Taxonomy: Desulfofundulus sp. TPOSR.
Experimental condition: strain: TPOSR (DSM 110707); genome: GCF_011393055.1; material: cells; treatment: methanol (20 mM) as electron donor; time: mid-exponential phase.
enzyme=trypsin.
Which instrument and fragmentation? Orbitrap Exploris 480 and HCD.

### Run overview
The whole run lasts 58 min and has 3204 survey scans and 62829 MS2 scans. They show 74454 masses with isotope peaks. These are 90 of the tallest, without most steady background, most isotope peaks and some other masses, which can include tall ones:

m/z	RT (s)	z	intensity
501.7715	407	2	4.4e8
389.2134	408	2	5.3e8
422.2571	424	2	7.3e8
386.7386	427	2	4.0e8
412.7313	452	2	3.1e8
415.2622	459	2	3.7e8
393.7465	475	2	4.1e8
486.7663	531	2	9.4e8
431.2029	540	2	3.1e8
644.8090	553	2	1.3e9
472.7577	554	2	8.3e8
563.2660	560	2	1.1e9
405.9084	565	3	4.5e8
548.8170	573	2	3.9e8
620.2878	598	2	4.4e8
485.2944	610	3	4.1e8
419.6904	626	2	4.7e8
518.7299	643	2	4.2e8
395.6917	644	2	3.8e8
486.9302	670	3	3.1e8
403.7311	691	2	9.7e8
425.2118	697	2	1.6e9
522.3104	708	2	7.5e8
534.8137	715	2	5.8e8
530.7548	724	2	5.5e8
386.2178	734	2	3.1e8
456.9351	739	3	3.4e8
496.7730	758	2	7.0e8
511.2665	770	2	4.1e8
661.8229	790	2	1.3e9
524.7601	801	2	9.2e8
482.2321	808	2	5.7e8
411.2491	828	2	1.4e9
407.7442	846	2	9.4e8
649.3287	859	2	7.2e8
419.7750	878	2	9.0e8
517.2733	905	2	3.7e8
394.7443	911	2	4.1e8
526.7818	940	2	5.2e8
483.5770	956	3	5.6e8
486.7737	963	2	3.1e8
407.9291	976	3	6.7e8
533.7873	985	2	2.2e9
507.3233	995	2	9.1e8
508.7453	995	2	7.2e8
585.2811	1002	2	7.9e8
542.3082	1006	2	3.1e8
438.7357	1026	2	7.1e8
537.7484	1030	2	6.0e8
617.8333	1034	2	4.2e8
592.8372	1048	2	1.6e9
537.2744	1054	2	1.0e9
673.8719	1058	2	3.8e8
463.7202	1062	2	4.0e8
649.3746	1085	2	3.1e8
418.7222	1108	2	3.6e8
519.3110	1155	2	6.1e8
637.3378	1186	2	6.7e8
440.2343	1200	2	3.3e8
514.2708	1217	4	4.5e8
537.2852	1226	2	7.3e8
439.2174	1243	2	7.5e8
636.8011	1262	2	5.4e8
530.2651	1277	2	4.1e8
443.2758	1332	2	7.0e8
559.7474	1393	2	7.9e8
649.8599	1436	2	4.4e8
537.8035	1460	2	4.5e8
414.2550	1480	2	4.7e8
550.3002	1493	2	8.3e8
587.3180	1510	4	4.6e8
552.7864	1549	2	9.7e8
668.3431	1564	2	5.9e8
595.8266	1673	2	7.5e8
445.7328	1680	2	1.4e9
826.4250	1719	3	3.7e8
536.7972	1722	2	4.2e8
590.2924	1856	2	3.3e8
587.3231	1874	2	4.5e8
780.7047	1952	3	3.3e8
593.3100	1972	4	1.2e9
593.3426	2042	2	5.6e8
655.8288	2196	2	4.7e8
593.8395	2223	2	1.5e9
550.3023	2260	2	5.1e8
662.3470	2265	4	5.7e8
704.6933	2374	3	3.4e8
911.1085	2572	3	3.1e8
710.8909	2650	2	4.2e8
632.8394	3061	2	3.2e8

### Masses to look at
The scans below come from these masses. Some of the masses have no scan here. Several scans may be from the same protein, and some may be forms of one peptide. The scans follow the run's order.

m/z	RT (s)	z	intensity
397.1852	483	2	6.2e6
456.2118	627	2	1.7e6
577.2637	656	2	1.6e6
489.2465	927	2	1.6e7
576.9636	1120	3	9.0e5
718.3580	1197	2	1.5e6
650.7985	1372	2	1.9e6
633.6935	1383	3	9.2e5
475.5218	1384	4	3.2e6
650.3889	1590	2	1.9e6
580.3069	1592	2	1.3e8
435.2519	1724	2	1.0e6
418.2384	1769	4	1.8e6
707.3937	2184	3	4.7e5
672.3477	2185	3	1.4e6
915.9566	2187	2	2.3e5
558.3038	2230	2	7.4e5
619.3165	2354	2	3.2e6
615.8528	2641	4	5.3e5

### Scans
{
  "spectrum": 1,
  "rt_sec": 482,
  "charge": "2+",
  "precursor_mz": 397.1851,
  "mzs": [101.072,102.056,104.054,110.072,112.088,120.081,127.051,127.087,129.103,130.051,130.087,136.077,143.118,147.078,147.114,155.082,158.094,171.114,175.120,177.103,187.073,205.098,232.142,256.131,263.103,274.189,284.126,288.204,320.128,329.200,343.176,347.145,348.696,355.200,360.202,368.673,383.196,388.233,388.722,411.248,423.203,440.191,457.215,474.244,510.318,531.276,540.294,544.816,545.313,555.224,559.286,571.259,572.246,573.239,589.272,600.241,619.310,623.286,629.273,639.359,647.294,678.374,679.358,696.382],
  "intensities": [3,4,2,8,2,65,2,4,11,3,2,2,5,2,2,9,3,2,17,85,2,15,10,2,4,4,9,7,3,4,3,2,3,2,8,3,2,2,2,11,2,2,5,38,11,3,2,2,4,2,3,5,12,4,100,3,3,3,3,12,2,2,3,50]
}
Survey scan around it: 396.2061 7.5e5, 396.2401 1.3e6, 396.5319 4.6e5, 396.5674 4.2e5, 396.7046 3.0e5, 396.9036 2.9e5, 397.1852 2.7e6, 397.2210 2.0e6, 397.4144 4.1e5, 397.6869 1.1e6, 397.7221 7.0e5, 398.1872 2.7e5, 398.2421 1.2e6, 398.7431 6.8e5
Best candidate: GFDNQGR, 99%
Explained peaks: 175.12 y1, 232.14 y2, 360.20 y3, 474.24 y4, 589.27 y5, 368.67 y6++, 205.10 b2, 320.13 b3, 158.09 y1-NH3, 343.18 y3-NH3, 457.22 y4-NH3, 571.26 y5-H2O, 572.25 y5-NH3, 177.10 a2, 263.10 internal FD, 101.07 imm(Q), 112.09 imm(R-NH3), 120.08 imm(F)

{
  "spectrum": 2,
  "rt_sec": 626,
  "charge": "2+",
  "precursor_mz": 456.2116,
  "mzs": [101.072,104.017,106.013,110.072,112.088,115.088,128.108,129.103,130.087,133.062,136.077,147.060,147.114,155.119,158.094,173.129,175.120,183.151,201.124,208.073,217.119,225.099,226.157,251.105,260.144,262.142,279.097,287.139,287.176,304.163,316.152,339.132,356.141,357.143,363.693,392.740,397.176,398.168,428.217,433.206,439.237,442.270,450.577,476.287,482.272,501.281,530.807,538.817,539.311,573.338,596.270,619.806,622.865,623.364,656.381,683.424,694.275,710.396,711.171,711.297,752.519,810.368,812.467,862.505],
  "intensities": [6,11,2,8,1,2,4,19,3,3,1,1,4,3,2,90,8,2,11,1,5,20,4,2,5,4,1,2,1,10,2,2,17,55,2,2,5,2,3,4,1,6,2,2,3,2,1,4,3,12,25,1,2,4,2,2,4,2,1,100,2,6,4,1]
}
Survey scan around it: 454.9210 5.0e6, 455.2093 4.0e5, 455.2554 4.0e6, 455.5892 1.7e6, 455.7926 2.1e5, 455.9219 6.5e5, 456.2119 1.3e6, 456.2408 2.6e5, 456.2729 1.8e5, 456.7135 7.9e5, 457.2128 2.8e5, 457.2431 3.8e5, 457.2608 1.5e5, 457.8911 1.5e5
Best candidate: TVDYEER, 99%
Explained peaks: 175.12 y1, 304.16 y2, 433.21 y3, 596.27 y4, 711.30 y5, 810.37 y6, 201.12 b2, 316.15 b3, 158.09 y1-NH3, 287.14 y2-NH3, 694.28 y5-NH3, 397.18 y6-NH3++, 173.13 a2, 251.11 internal DY-CO, 279.10 internal DY, 112.09 imm(R-NH3), 136.08 imm(Y)

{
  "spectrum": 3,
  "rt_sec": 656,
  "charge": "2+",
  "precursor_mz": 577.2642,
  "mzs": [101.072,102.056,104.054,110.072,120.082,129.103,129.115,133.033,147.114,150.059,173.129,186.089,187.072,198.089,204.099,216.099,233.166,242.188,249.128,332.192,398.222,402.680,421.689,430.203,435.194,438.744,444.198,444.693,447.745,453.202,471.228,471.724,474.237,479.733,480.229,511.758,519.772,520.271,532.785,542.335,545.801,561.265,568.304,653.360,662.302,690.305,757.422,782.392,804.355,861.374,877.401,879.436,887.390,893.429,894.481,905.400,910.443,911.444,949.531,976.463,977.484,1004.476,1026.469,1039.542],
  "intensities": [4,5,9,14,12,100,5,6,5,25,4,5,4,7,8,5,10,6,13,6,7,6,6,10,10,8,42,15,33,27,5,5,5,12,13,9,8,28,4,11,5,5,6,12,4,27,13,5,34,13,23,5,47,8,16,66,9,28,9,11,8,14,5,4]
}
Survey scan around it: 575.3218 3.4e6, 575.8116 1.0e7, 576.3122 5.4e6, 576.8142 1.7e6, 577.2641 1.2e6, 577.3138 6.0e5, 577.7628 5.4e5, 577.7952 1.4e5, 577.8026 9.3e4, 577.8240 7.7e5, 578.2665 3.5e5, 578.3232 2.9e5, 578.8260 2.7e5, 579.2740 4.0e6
Best candidate: SRETSENTVM, 99%
Explained peaks: 150.06 y1, 249.13 y2, 474.24 b4, 561.27 b5, 690.31 b6, 804.36 b7, 402.68 b7++, 905.40 b8, 453.20 b8++, 1004.48 b9, 887.39 b8-H2O, 444.20 b8-H2O++, 444.69 b8-NH3++, 877.40 a8, 102.06 imm(E), 104.05 imm(M), 129.12 imm(R)

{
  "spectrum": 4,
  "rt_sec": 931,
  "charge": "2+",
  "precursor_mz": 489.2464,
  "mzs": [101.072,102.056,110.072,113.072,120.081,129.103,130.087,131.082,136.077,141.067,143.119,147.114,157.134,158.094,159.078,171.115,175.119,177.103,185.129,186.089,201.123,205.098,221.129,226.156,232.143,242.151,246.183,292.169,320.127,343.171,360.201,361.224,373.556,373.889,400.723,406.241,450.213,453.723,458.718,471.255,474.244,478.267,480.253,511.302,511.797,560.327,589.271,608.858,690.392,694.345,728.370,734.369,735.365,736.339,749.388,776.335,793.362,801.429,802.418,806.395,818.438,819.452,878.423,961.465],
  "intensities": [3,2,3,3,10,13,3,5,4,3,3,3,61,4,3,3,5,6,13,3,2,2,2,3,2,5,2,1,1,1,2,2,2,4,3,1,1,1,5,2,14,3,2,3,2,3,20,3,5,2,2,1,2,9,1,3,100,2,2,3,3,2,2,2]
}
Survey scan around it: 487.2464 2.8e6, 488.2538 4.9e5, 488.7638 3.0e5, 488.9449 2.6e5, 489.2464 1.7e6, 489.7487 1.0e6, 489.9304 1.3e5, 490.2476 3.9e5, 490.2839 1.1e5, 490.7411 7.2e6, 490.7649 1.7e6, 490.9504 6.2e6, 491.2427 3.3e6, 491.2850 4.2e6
Compared with scan 1, the neutral mass is about 184.12 Da heavier. The peaks in common include scan 1's y1, y2, y3, y4 and y5.
Best candidate: AIGFDNQGR, 99%
Explained peaks: 175.12 y1, 232.14 y2, 360.20 y3, 474.24 y4, 589.27 y5, 736.34 y6, 793.36 y7, 453.72 y8++, 185.13 b2, 242.15 b3, 158.09 y1-NH3, 343.17 y3-NH3, 776.34 y7-NH3, 157.13 a2, 143.12 internal IG-CO, 171.12 internal IG, 177.10 internal GF-CO, 186.09 internal QG, 205.10 internal GF, 320.13 internal GFD, 101.07 imm(Q), 120.08 imm(F)

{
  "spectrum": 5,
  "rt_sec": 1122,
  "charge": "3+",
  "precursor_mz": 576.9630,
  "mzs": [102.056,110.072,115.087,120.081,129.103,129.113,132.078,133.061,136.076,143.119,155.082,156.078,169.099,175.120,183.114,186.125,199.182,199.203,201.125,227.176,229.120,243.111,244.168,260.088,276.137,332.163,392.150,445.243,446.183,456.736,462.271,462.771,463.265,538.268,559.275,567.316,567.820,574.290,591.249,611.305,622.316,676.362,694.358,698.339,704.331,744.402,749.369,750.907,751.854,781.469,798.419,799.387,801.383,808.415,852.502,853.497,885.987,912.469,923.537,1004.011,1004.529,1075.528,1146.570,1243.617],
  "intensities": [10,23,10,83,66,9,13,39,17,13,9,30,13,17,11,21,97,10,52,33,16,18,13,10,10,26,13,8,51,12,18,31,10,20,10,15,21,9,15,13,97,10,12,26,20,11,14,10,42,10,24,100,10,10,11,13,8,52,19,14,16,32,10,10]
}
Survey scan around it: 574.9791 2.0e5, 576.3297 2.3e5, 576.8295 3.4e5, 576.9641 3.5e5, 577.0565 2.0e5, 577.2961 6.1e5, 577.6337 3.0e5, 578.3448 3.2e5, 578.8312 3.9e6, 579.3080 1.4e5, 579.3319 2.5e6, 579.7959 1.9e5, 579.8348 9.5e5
Best candidate: LLSGDPAYITSHNNAR, 99%
Explained peaks: 175.12 y1, 611.31 y5, 698.34 y6, 799.39 y7, 912.47 y8, 456.74 y8++, 1075.53 y9, 538.27 y9++, 1146.57 y10, 1243.62 y11, 622.32 y11++, 751.85 y14++, 227.18 b2, 199.18 a2, 169.10 internal PA, 183.11 internal LS-H2O, 201.13 internal LS, 260.09 internal SGD, 332.16 internal PAY, 110.07 imm(H), 129.11 imm(R), 136.08 imm(Y)

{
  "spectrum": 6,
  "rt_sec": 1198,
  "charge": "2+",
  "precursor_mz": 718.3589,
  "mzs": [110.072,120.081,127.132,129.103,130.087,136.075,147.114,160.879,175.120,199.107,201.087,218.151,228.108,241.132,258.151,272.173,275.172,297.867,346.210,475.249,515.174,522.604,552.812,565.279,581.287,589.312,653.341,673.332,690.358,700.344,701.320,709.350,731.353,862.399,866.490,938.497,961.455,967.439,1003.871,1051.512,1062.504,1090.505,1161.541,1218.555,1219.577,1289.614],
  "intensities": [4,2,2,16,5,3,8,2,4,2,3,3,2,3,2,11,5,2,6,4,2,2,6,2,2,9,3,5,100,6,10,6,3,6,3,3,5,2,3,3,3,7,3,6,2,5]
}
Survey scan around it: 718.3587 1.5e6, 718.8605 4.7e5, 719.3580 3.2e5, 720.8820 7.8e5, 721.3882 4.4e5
Best candidate: GTRDAVMMVEAGAK, 99%
Explained peaks: 147.11 y1, 218.15 y2, 275.17 y3, 346.21 y4, 475.25 y5, 731.35 b7, 862.40 b8, 961.46 b9, 1090.51 b10, 1161.54 b11, 1218.56 b12, 1289.61 b13, 129.10 y1-H2O, 130.09 y1-NH3, 1062.50 a10, 709.35 precursor-H2O++

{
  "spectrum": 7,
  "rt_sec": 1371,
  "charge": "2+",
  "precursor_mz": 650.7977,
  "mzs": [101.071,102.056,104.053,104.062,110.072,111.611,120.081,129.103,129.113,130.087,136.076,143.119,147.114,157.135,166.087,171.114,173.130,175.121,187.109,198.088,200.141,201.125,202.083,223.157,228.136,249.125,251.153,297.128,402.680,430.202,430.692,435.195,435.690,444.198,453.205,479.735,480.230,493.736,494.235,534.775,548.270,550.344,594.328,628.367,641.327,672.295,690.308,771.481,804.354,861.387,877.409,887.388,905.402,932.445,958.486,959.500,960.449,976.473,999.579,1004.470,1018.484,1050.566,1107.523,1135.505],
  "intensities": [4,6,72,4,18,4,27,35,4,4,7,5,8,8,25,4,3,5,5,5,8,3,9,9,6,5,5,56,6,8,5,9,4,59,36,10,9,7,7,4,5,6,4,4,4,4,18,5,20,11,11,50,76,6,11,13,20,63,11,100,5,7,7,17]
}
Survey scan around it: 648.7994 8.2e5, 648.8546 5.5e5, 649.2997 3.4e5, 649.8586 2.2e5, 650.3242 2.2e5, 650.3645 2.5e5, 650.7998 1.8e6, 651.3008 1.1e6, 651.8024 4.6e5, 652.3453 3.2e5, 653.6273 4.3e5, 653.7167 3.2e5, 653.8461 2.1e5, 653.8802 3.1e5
Relative to scan 3, this peptide measures about 147.07 Da heavier. Recurring here: scan 3's b6, b7, b7++, b8, b8++ and b9. Shifted by that mass: that scan's y1 to 297.13 (y2 here).
Best candidate: SRETSENTVMF, 99%
Explained peaks: 166.09 y1, 297.13 y2, 690.31 b6, 804.35 b7, 402.68 b7++, 905.40 b8, 453.21 b8++, 1004.47 b9, 1135.51 b10, 672.30 b6-H2O, 887.39 b8-H2O, 444.20 b8-H2O++, 493.74 b9-H2O++, 877.41 a8, 976.47 a9, 1107.52 a10, 173.13 internal TV-CO, 201.13 internal TV, 102.06 imm(E), 104.05 imm(M), 120.08 imm(F), 129.11 imm(R), 494.24 b9-H2O++ 13C

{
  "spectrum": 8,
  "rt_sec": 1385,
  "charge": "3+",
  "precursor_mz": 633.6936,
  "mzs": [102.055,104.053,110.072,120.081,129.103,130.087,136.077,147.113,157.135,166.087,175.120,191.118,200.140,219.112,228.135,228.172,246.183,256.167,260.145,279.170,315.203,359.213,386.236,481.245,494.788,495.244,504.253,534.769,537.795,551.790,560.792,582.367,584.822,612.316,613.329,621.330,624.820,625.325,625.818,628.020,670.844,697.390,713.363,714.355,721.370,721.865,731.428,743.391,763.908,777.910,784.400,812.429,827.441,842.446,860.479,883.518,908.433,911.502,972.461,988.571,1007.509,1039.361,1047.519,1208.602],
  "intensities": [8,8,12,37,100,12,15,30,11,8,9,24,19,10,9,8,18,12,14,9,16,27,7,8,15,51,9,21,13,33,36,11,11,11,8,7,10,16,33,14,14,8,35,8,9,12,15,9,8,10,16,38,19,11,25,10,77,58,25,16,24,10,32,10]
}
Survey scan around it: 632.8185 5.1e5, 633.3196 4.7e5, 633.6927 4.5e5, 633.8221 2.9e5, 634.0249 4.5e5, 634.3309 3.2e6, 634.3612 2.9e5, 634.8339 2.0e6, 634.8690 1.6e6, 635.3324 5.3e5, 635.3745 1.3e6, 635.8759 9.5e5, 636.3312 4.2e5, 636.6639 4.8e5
Best candidate: VNRVEDVVKEGDTIVVK, 99%
Explained peaks: 147.11 y1, 246.18 y2, 731.43 y7, 860.48 y8, 988.57 y9, 494.79 y9++, 713.36 b6, 812.43 b7, 911.50 b8, 584.82 b10++, 613.33 b11++, 670.84 b12++, 721.37 b13++, 777.91 b14++, 827.44 b15++, 129.10 y1-H2O, 130.09 y1-NH3, 228.17 y2-H2O, 628.02 precursor-NH3+++, 102.06 imm(E)

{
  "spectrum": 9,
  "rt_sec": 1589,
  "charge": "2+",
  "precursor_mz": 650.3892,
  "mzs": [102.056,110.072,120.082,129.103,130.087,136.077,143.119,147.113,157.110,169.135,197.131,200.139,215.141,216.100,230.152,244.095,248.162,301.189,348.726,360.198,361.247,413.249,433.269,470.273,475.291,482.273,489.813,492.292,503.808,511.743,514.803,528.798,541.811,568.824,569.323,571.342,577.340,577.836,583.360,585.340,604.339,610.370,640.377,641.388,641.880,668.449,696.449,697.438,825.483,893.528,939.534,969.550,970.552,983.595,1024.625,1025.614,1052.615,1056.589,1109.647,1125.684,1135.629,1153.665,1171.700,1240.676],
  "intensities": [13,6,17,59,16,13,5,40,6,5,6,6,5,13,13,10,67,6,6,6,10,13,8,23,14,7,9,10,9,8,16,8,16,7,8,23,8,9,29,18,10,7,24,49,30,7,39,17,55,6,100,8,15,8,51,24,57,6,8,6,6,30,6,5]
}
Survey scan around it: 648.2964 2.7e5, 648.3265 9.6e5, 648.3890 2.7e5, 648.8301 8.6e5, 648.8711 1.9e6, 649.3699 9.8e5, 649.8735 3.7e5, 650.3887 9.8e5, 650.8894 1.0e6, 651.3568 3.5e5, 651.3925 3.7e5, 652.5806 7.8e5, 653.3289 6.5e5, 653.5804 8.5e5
Best candidate: RALEIIENITK, 99%
Explained peaks: 147.11 y1, 248.16 y2, 361.25 y3, 475.29 y4, 604.34 y5, 470.27 b4, 583.36 b5, 696.45 b6, 348.73 b6++, 825.48 b7, 413.25 b7++, 939.53 b8, 1052.62 b9, 1153.67 b10, 577.34 b10++, 129.10 y1-H2O, 130.09 y1-NH3, 230.15 y2-H2O, 568.82 b10-NH3++, 668.45 a6, 1024.63 a9, 641.39 precursor-H2O++, 641.88 precursor-NH3++, 197.13 internal IT-H2O, 215.14 internal IT, 216.10 internal EN-CO, 244.10 internal EN, 102.06 imm(E), 569.32 b10-NH3++ 13C, 577.84 b10++ 13C

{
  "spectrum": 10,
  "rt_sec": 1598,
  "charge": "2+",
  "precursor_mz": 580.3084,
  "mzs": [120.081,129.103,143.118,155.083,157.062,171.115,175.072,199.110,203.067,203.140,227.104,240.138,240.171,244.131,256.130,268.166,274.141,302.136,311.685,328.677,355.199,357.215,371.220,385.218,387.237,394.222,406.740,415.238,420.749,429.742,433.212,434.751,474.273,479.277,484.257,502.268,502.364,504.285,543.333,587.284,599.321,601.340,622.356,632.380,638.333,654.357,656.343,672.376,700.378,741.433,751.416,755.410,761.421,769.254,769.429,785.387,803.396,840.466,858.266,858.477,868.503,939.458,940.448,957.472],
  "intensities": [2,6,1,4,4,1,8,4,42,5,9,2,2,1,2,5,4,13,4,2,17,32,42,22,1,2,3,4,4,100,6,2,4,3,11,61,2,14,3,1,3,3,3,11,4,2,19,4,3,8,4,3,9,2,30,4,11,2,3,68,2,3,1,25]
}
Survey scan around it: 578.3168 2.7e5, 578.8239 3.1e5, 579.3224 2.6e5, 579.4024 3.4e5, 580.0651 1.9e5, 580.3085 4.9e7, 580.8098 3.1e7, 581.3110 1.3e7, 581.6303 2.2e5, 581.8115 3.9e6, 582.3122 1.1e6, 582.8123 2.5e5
Best candidate: no reliable match

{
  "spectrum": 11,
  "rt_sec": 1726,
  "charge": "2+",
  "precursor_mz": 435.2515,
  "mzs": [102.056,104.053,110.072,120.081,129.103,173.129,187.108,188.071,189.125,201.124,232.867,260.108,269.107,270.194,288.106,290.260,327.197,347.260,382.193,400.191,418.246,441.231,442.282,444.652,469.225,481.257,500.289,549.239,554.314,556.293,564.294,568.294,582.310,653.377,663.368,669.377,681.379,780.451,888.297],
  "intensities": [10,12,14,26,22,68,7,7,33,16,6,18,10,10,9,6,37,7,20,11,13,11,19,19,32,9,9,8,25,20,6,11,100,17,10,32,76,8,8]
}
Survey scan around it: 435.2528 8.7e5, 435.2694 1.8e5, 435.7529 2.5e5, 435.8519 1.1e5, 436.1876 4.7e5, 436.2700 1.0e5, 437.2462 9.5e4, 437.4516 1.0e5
Best candidate: SLMHLVVA, 98%
Explained peaks: 189.13 y2, 669.38 y6, 201.12 b2, 469.23 b4, 582.31 b5, 681.38 b6, 780.45 b7, 564.29 b5-H2O, 663.37 b6-H2O, 173.13 a2, 441.23 a4, 554.31 a5, 269.11 internal MH, 382.19 internal LMH, 104.05 imm(M), 110.07 imm(H)

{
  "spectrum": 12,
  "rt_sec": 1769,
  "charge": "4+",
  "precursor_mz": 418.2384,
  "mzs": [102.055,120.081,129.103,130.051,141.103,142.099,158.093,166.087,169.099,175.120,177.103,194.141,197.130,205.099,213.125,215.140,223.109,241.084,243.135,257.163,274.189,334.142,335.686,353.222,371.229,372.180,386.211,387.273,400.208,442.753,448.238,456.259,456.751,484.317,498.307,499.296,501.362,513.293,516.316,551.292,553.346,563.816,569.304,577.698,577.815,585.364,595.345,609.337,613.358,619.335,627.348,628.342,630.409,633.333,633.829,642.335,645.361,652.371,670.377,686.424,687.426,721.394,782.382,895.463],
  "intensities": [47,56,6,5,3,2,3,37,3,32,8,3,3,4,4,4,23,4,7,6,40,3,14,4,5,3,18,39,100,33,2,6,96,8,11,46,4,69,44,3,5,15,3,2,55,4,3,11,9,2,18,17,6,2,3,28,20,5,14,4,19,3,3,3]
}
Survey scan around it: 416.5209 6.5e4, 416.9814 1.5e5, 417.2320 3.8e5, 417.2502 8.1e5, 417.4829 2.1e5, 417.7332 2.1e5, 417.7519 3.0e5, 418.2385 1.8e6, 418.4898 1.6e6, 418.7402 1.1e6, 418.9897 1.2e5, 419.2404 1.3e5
Best candidate: RLERDELLEELVR, 99%
Explained peaks: 175.12 y1, 274.19 y2, 387.27 y3, 194.14 y3++, 516.32 y4, 645.36 y5, 335.69 b5++, 400.21 b6++, 456.75 b7++, 513.29 b8++, 577.82 b9++, 642.34 b10++, 158.09 y1-NH3, 257.16 y2-NH3, 498.31 y4-H2O, 627.35 y5-H2O, 782.38 b6-NH3, 895.46 b7-NH3, 448.24 b7-NH3++, 569.30 b9-NH3++, 633.33 b10-H2O++, 633.83 b10-NH3++, 215.14 internal LE-CO, 243.14 internal LE, 372.18 internal LEE, 102.06 imm(E)

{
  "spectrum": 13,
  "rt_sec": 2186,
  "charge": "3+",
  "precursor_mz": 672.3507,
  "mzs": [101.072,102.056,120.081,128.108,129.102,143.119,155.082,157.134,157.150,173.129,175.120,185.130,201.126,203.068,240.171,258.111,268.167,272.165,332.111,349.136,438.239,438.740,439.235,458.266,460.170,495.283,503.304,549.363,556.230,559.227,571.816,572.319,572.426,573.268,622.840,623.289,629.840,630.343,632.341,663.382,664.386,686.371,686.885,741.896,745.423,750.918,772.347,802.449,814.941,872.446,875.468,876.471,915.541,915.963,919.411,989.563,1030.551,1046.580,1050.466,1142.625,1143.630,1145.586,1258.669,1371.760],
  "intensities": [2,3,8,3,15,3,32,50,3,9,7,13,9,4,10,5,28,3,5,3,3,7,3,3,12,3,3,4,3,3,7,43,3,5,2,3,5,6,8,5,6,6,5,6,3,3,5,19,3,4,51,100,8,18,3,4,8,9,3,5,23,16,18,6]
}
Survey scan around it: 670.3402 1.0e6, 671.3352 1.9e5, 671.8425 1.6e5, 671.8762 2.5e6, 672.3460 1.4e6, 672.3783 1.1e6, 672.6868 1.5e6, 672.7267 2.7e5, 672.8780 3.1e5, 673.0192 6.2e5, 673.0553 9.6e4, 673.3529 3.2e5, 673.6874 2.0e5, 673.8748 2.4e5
Best candidate: AISDEQILDDLGIEEAKR, 99%
Explained peaks: 175.12 y1, 503.30 y4, 632.34 y5, 745.42 y6, 802.45 y7, 915.54 y8, 458.27 y8++, 1030.55 y9, 1145.59 y10, 1258.67 y11, 629.84 y11++, 1371.76 y12, 686.37 y12++, 814.94 y14++, 872.45 y15++, 915.96 y16++, 185.13 b2, 272.17 b3, 741.90 y13-NH3++, 157.13 a2, 332.11 internal SDE, 460.17 internal SDEQ, 101.07 imm(Q), 102.06 imm(E), 630.34 y11++ 13C

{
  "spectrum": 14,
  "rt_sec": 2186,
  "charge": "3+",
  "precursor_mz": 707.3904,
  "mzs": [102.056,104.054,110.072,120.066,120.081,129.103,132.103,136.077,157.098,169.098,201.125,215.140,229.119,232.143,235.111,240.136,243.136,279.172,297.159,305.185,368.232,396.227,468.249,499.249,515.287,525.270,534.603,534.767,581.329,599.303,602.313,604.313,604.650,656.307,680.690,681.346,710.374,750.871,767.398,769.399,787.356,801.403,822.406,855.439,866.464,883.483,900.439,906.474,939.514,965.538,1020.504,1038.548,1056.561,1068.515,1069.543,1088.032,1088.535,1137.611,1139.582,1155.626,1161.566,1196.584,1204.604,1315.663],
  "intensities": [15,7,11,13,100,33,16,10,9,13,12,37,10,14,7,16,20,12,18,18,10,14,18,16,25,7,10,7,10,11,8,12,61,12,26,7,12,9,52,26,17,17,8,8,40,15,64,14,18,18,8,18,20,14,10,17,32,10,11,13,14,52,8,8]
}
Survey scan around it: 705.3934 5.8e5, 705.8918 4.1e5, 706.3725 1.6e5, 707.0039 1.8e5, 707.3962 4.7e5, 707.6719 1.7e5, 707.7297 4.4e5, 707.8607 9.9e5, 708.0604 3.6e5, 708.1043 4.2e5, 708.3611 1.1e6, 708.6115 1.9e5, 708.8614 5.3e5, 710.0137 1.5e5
Best candidate: EIIENITKDVVVGEIYTGK, 99%
Explained peaks: 305.19 y3, 468.25 y4, 581.33 y5, 710.37 y6, 767.40 y7, 866.46 y8, 965.54 y9, 939.51 y17++, 243.14 b2, 599.30 b5, 1056.56 b9, 1155.63 b10, 129.10 y1-H2O, 1038.55 b9-H2O, 1137.61 b10-H2O, 102.06 a1, 215.14 a2, 136.08 imm(Y)

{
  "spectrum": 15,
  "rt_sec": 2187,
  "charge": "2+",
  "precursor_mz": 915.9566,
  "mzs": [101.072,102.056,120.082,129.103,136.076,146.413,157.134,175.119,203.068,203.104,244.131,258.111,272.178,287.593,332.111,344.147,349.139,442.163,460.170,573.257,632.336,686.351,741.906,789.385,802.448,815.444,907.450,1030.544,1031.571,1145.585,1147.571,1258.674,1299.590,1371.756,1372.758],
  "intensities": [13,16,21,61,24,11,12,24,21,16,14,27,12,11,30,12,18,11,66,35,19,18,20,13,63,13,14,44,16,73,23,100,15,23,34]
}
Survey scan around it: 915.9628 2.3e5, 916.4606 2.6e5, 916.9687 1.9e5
Against scan 13, the neutral mass is about 184.13 Da lighter. Shared peaks include scan 13's y1, y5, y7, y10, y11 and y12.
Best candidate: SDEQILDDLGIEEAKR, 90%
Explained peaks: 175.12 y1, 632.34 y5, 802.45 y7, 1145.59 y10, 1258.67 y11, 1371.76 y12, 203.07 b2, 332.11 b3, 460.17 b4, 573.26 b5, 741.91 y13-NH3++, 442.16 b4-H2O, 907.45 precursor-NH3++, 258.11 internal EQ, 344.15 internal LDD, 101.07 imm(Q), 102.06 imm(E), 1372.76 y12 13C

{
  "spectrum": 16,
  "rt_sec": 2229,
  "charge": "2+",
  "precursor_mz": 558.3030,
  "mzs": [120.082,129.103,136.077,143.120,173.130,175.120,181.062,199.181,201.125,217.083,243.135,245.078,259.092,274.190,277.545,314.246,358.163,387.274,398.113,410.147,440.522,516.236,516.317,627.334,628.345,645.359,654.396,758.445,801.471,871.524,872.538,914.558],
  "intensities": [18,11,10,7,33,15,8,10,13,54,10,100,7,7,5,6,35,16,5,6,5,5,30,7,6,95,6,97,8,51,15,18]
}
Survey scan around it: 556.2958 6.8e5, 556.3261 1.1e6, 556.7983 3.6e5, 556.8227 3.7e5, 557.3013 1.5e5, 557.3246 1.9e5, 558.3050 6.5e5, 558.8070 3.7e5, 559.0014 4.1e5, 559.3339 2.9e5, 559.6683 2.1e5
Compared with scan 12, this peptide measures about 554.33 Da lighter. Recurring here: scan 12's y1, y2, y3, y4 and y5.
Best candidate: DELLEELVR, 99%
Explained peaks: 175.12 y1, 274.19 y2, 387.27 y3, 516.32 y4, 645.36 y5, 758.45 y6, 871.52 y7, 245.08 b2, 358.16 b3, 217.08 a2, 243.14 internal EL, 259.09 internal EE

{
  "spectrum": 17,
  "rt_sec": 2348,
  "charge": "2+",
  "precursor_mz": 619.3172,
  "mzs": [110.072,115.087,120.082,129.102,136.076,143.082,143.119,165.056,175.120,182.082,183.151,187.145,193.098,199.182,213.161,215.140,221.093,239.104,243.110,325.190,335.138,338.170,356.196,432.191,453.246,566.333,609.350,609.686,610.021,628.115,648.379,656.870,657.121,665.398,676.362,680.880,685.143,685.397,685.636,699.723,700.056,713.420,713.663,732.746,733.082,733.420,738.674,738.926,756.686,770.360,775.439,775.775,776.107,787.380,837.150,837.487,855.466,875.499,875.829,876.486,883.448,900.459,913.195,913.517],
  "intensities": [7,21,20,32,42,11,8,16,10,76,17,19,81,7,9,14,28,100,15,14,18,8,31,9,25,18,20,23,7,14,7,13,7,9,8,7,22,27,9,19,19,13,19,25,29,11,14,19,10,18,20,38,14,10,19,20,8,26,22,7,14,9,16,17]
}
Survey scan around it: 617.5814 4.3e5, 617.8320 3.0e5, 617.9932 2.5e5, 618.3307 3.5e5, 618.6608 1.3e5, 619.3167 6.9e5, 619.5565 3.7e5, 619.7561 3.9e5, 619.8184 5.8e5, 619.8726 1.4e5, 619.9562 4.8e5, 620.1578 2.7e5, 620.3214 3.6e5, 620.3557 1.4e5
Best candidate: GYNPINQLVGY, 99%
Explained peaks: 182.08 y1, 239.10 y2, 338.17 y3, 221.09 b2, 335.14 b3, 432.19 b4, 787.38 b7, 900.46 b8, 770.36 b7-NH3, 883.45 b8-NH3, 193.10 a2, 325.19 internal NPI, 356.20 internal INQ, 453.25 internal PINQ, 566.33 internal PINQL, 665.40 internal PINQLV, 136.08 imm(Y)

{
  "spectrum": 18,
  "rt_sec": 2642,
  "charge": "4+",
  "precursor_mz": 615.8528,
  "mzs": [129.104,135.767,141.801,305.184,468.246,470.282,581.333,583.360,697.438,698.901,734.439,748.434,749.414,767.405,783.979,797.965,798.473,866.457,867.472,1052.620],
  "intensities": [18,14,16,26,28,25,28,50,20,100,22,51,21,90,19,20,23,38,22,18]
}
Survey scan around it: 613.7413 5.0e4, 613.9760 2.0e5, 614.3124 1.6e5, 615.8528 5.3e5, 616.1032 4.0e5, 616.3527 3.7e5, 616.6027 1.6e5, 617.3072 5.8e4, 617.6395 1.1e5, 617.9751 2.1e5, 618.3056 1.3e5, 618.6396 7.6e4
Relative to scan 14, the neutral mass is about 340.23 Da heavier. Recurring here: that scan's y3, y4, y5, y7 and y8. Shifted by that mass: that scan's b2 to 583.36 (b5 here).
Best candidate: RALEIIENITKDVVVGEIYTGK, 90%
Explained peaks: 305.18 y3, 468.25 y4, 581.33 y5, 767.41 y7, 866.46 y8, 470.28 b4, 583.36 b5, 1052.62 b9, 698.90 b12++, 748.43 b13++, 797.97 b14++, 129.10 y1-H2O, 798.47 b14++ 13C

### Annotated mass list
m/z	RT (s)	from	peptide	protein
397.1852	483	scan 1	GFDNQGR	pnp
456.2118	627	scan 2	TVDYEER	pnp
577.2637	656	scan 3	SRETSENTVM	UPF0297 protein SAMN02745219_02281 (A0A1M6ICZ7)
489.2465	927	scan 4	AIGFDNQGR	pnp
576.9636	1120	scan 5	LLSGDPAYITSHNNAR	UPF0297 protein SAMN02745219_02281 (A0A1M6ICZ7)
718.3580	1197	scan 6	GTRDAVMMVEAGAK	pnp
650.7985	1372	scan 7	SRETSENTVMF	UPF0297 protein SAMN02745219_02281 (A0A1M6ICZ7)
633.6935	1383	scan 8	VNRVEDVVKEGDTIVVK	pnp
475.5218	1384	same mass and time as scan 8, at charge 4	VNRVEDVVKEGDTIVVK	pnp
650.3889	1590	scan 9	RALEIIENITK	pnp
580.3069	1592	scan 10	unknown	-
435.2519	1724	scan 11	SLMHLVVA	pnp
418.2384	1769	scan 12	RLERDELLEELVR	UPF0297 protein SAMN02745219_02281 (A0A1M6ICZ7)
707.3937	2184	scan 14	EIIENITKDVVVGEIYTGK	pnp
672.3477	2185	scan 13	AISDEQILDDLGIEEAKR	pnp
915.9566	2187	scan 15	SDEQILDDLGIEEAKR	pnp
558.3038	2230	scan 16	DELLEELVR	UPF0297 protein SAMN02745219_02281 (A0A1M6ICZ7)
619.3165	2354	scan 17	GYNPINQLVGY	UPF0297 protein SAMN02745219_02281 (A0A1M6ICZ7)
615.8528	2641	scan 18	RALEIIENITKDVVVGEIYTGK	pnp

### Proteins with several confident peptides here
- Scans 1, 2, 4, 6, 8, 9, 11, 13, 14, 15 and 18: 11 peptides of Polyribonucleotide nucleotidyltransferase (pnp, A0A1M6B5I4, Desulfofundulus thermosubterraneus). These scans cover residues 62-68, 175-196, 369-386, 618-639 and 676-701 of its 731 residues.
- Scans 3, 5, 7, 12, 16 and 17: 6 peptides of UPF0297 protein SAMN02745219_02281 (SAMN02745219_02281, A0A1M6ICZ7, Desulfofundulus thermosubterraneus). These scans cover residues 2-12, 37-63 and 68-80 of its 89 residues.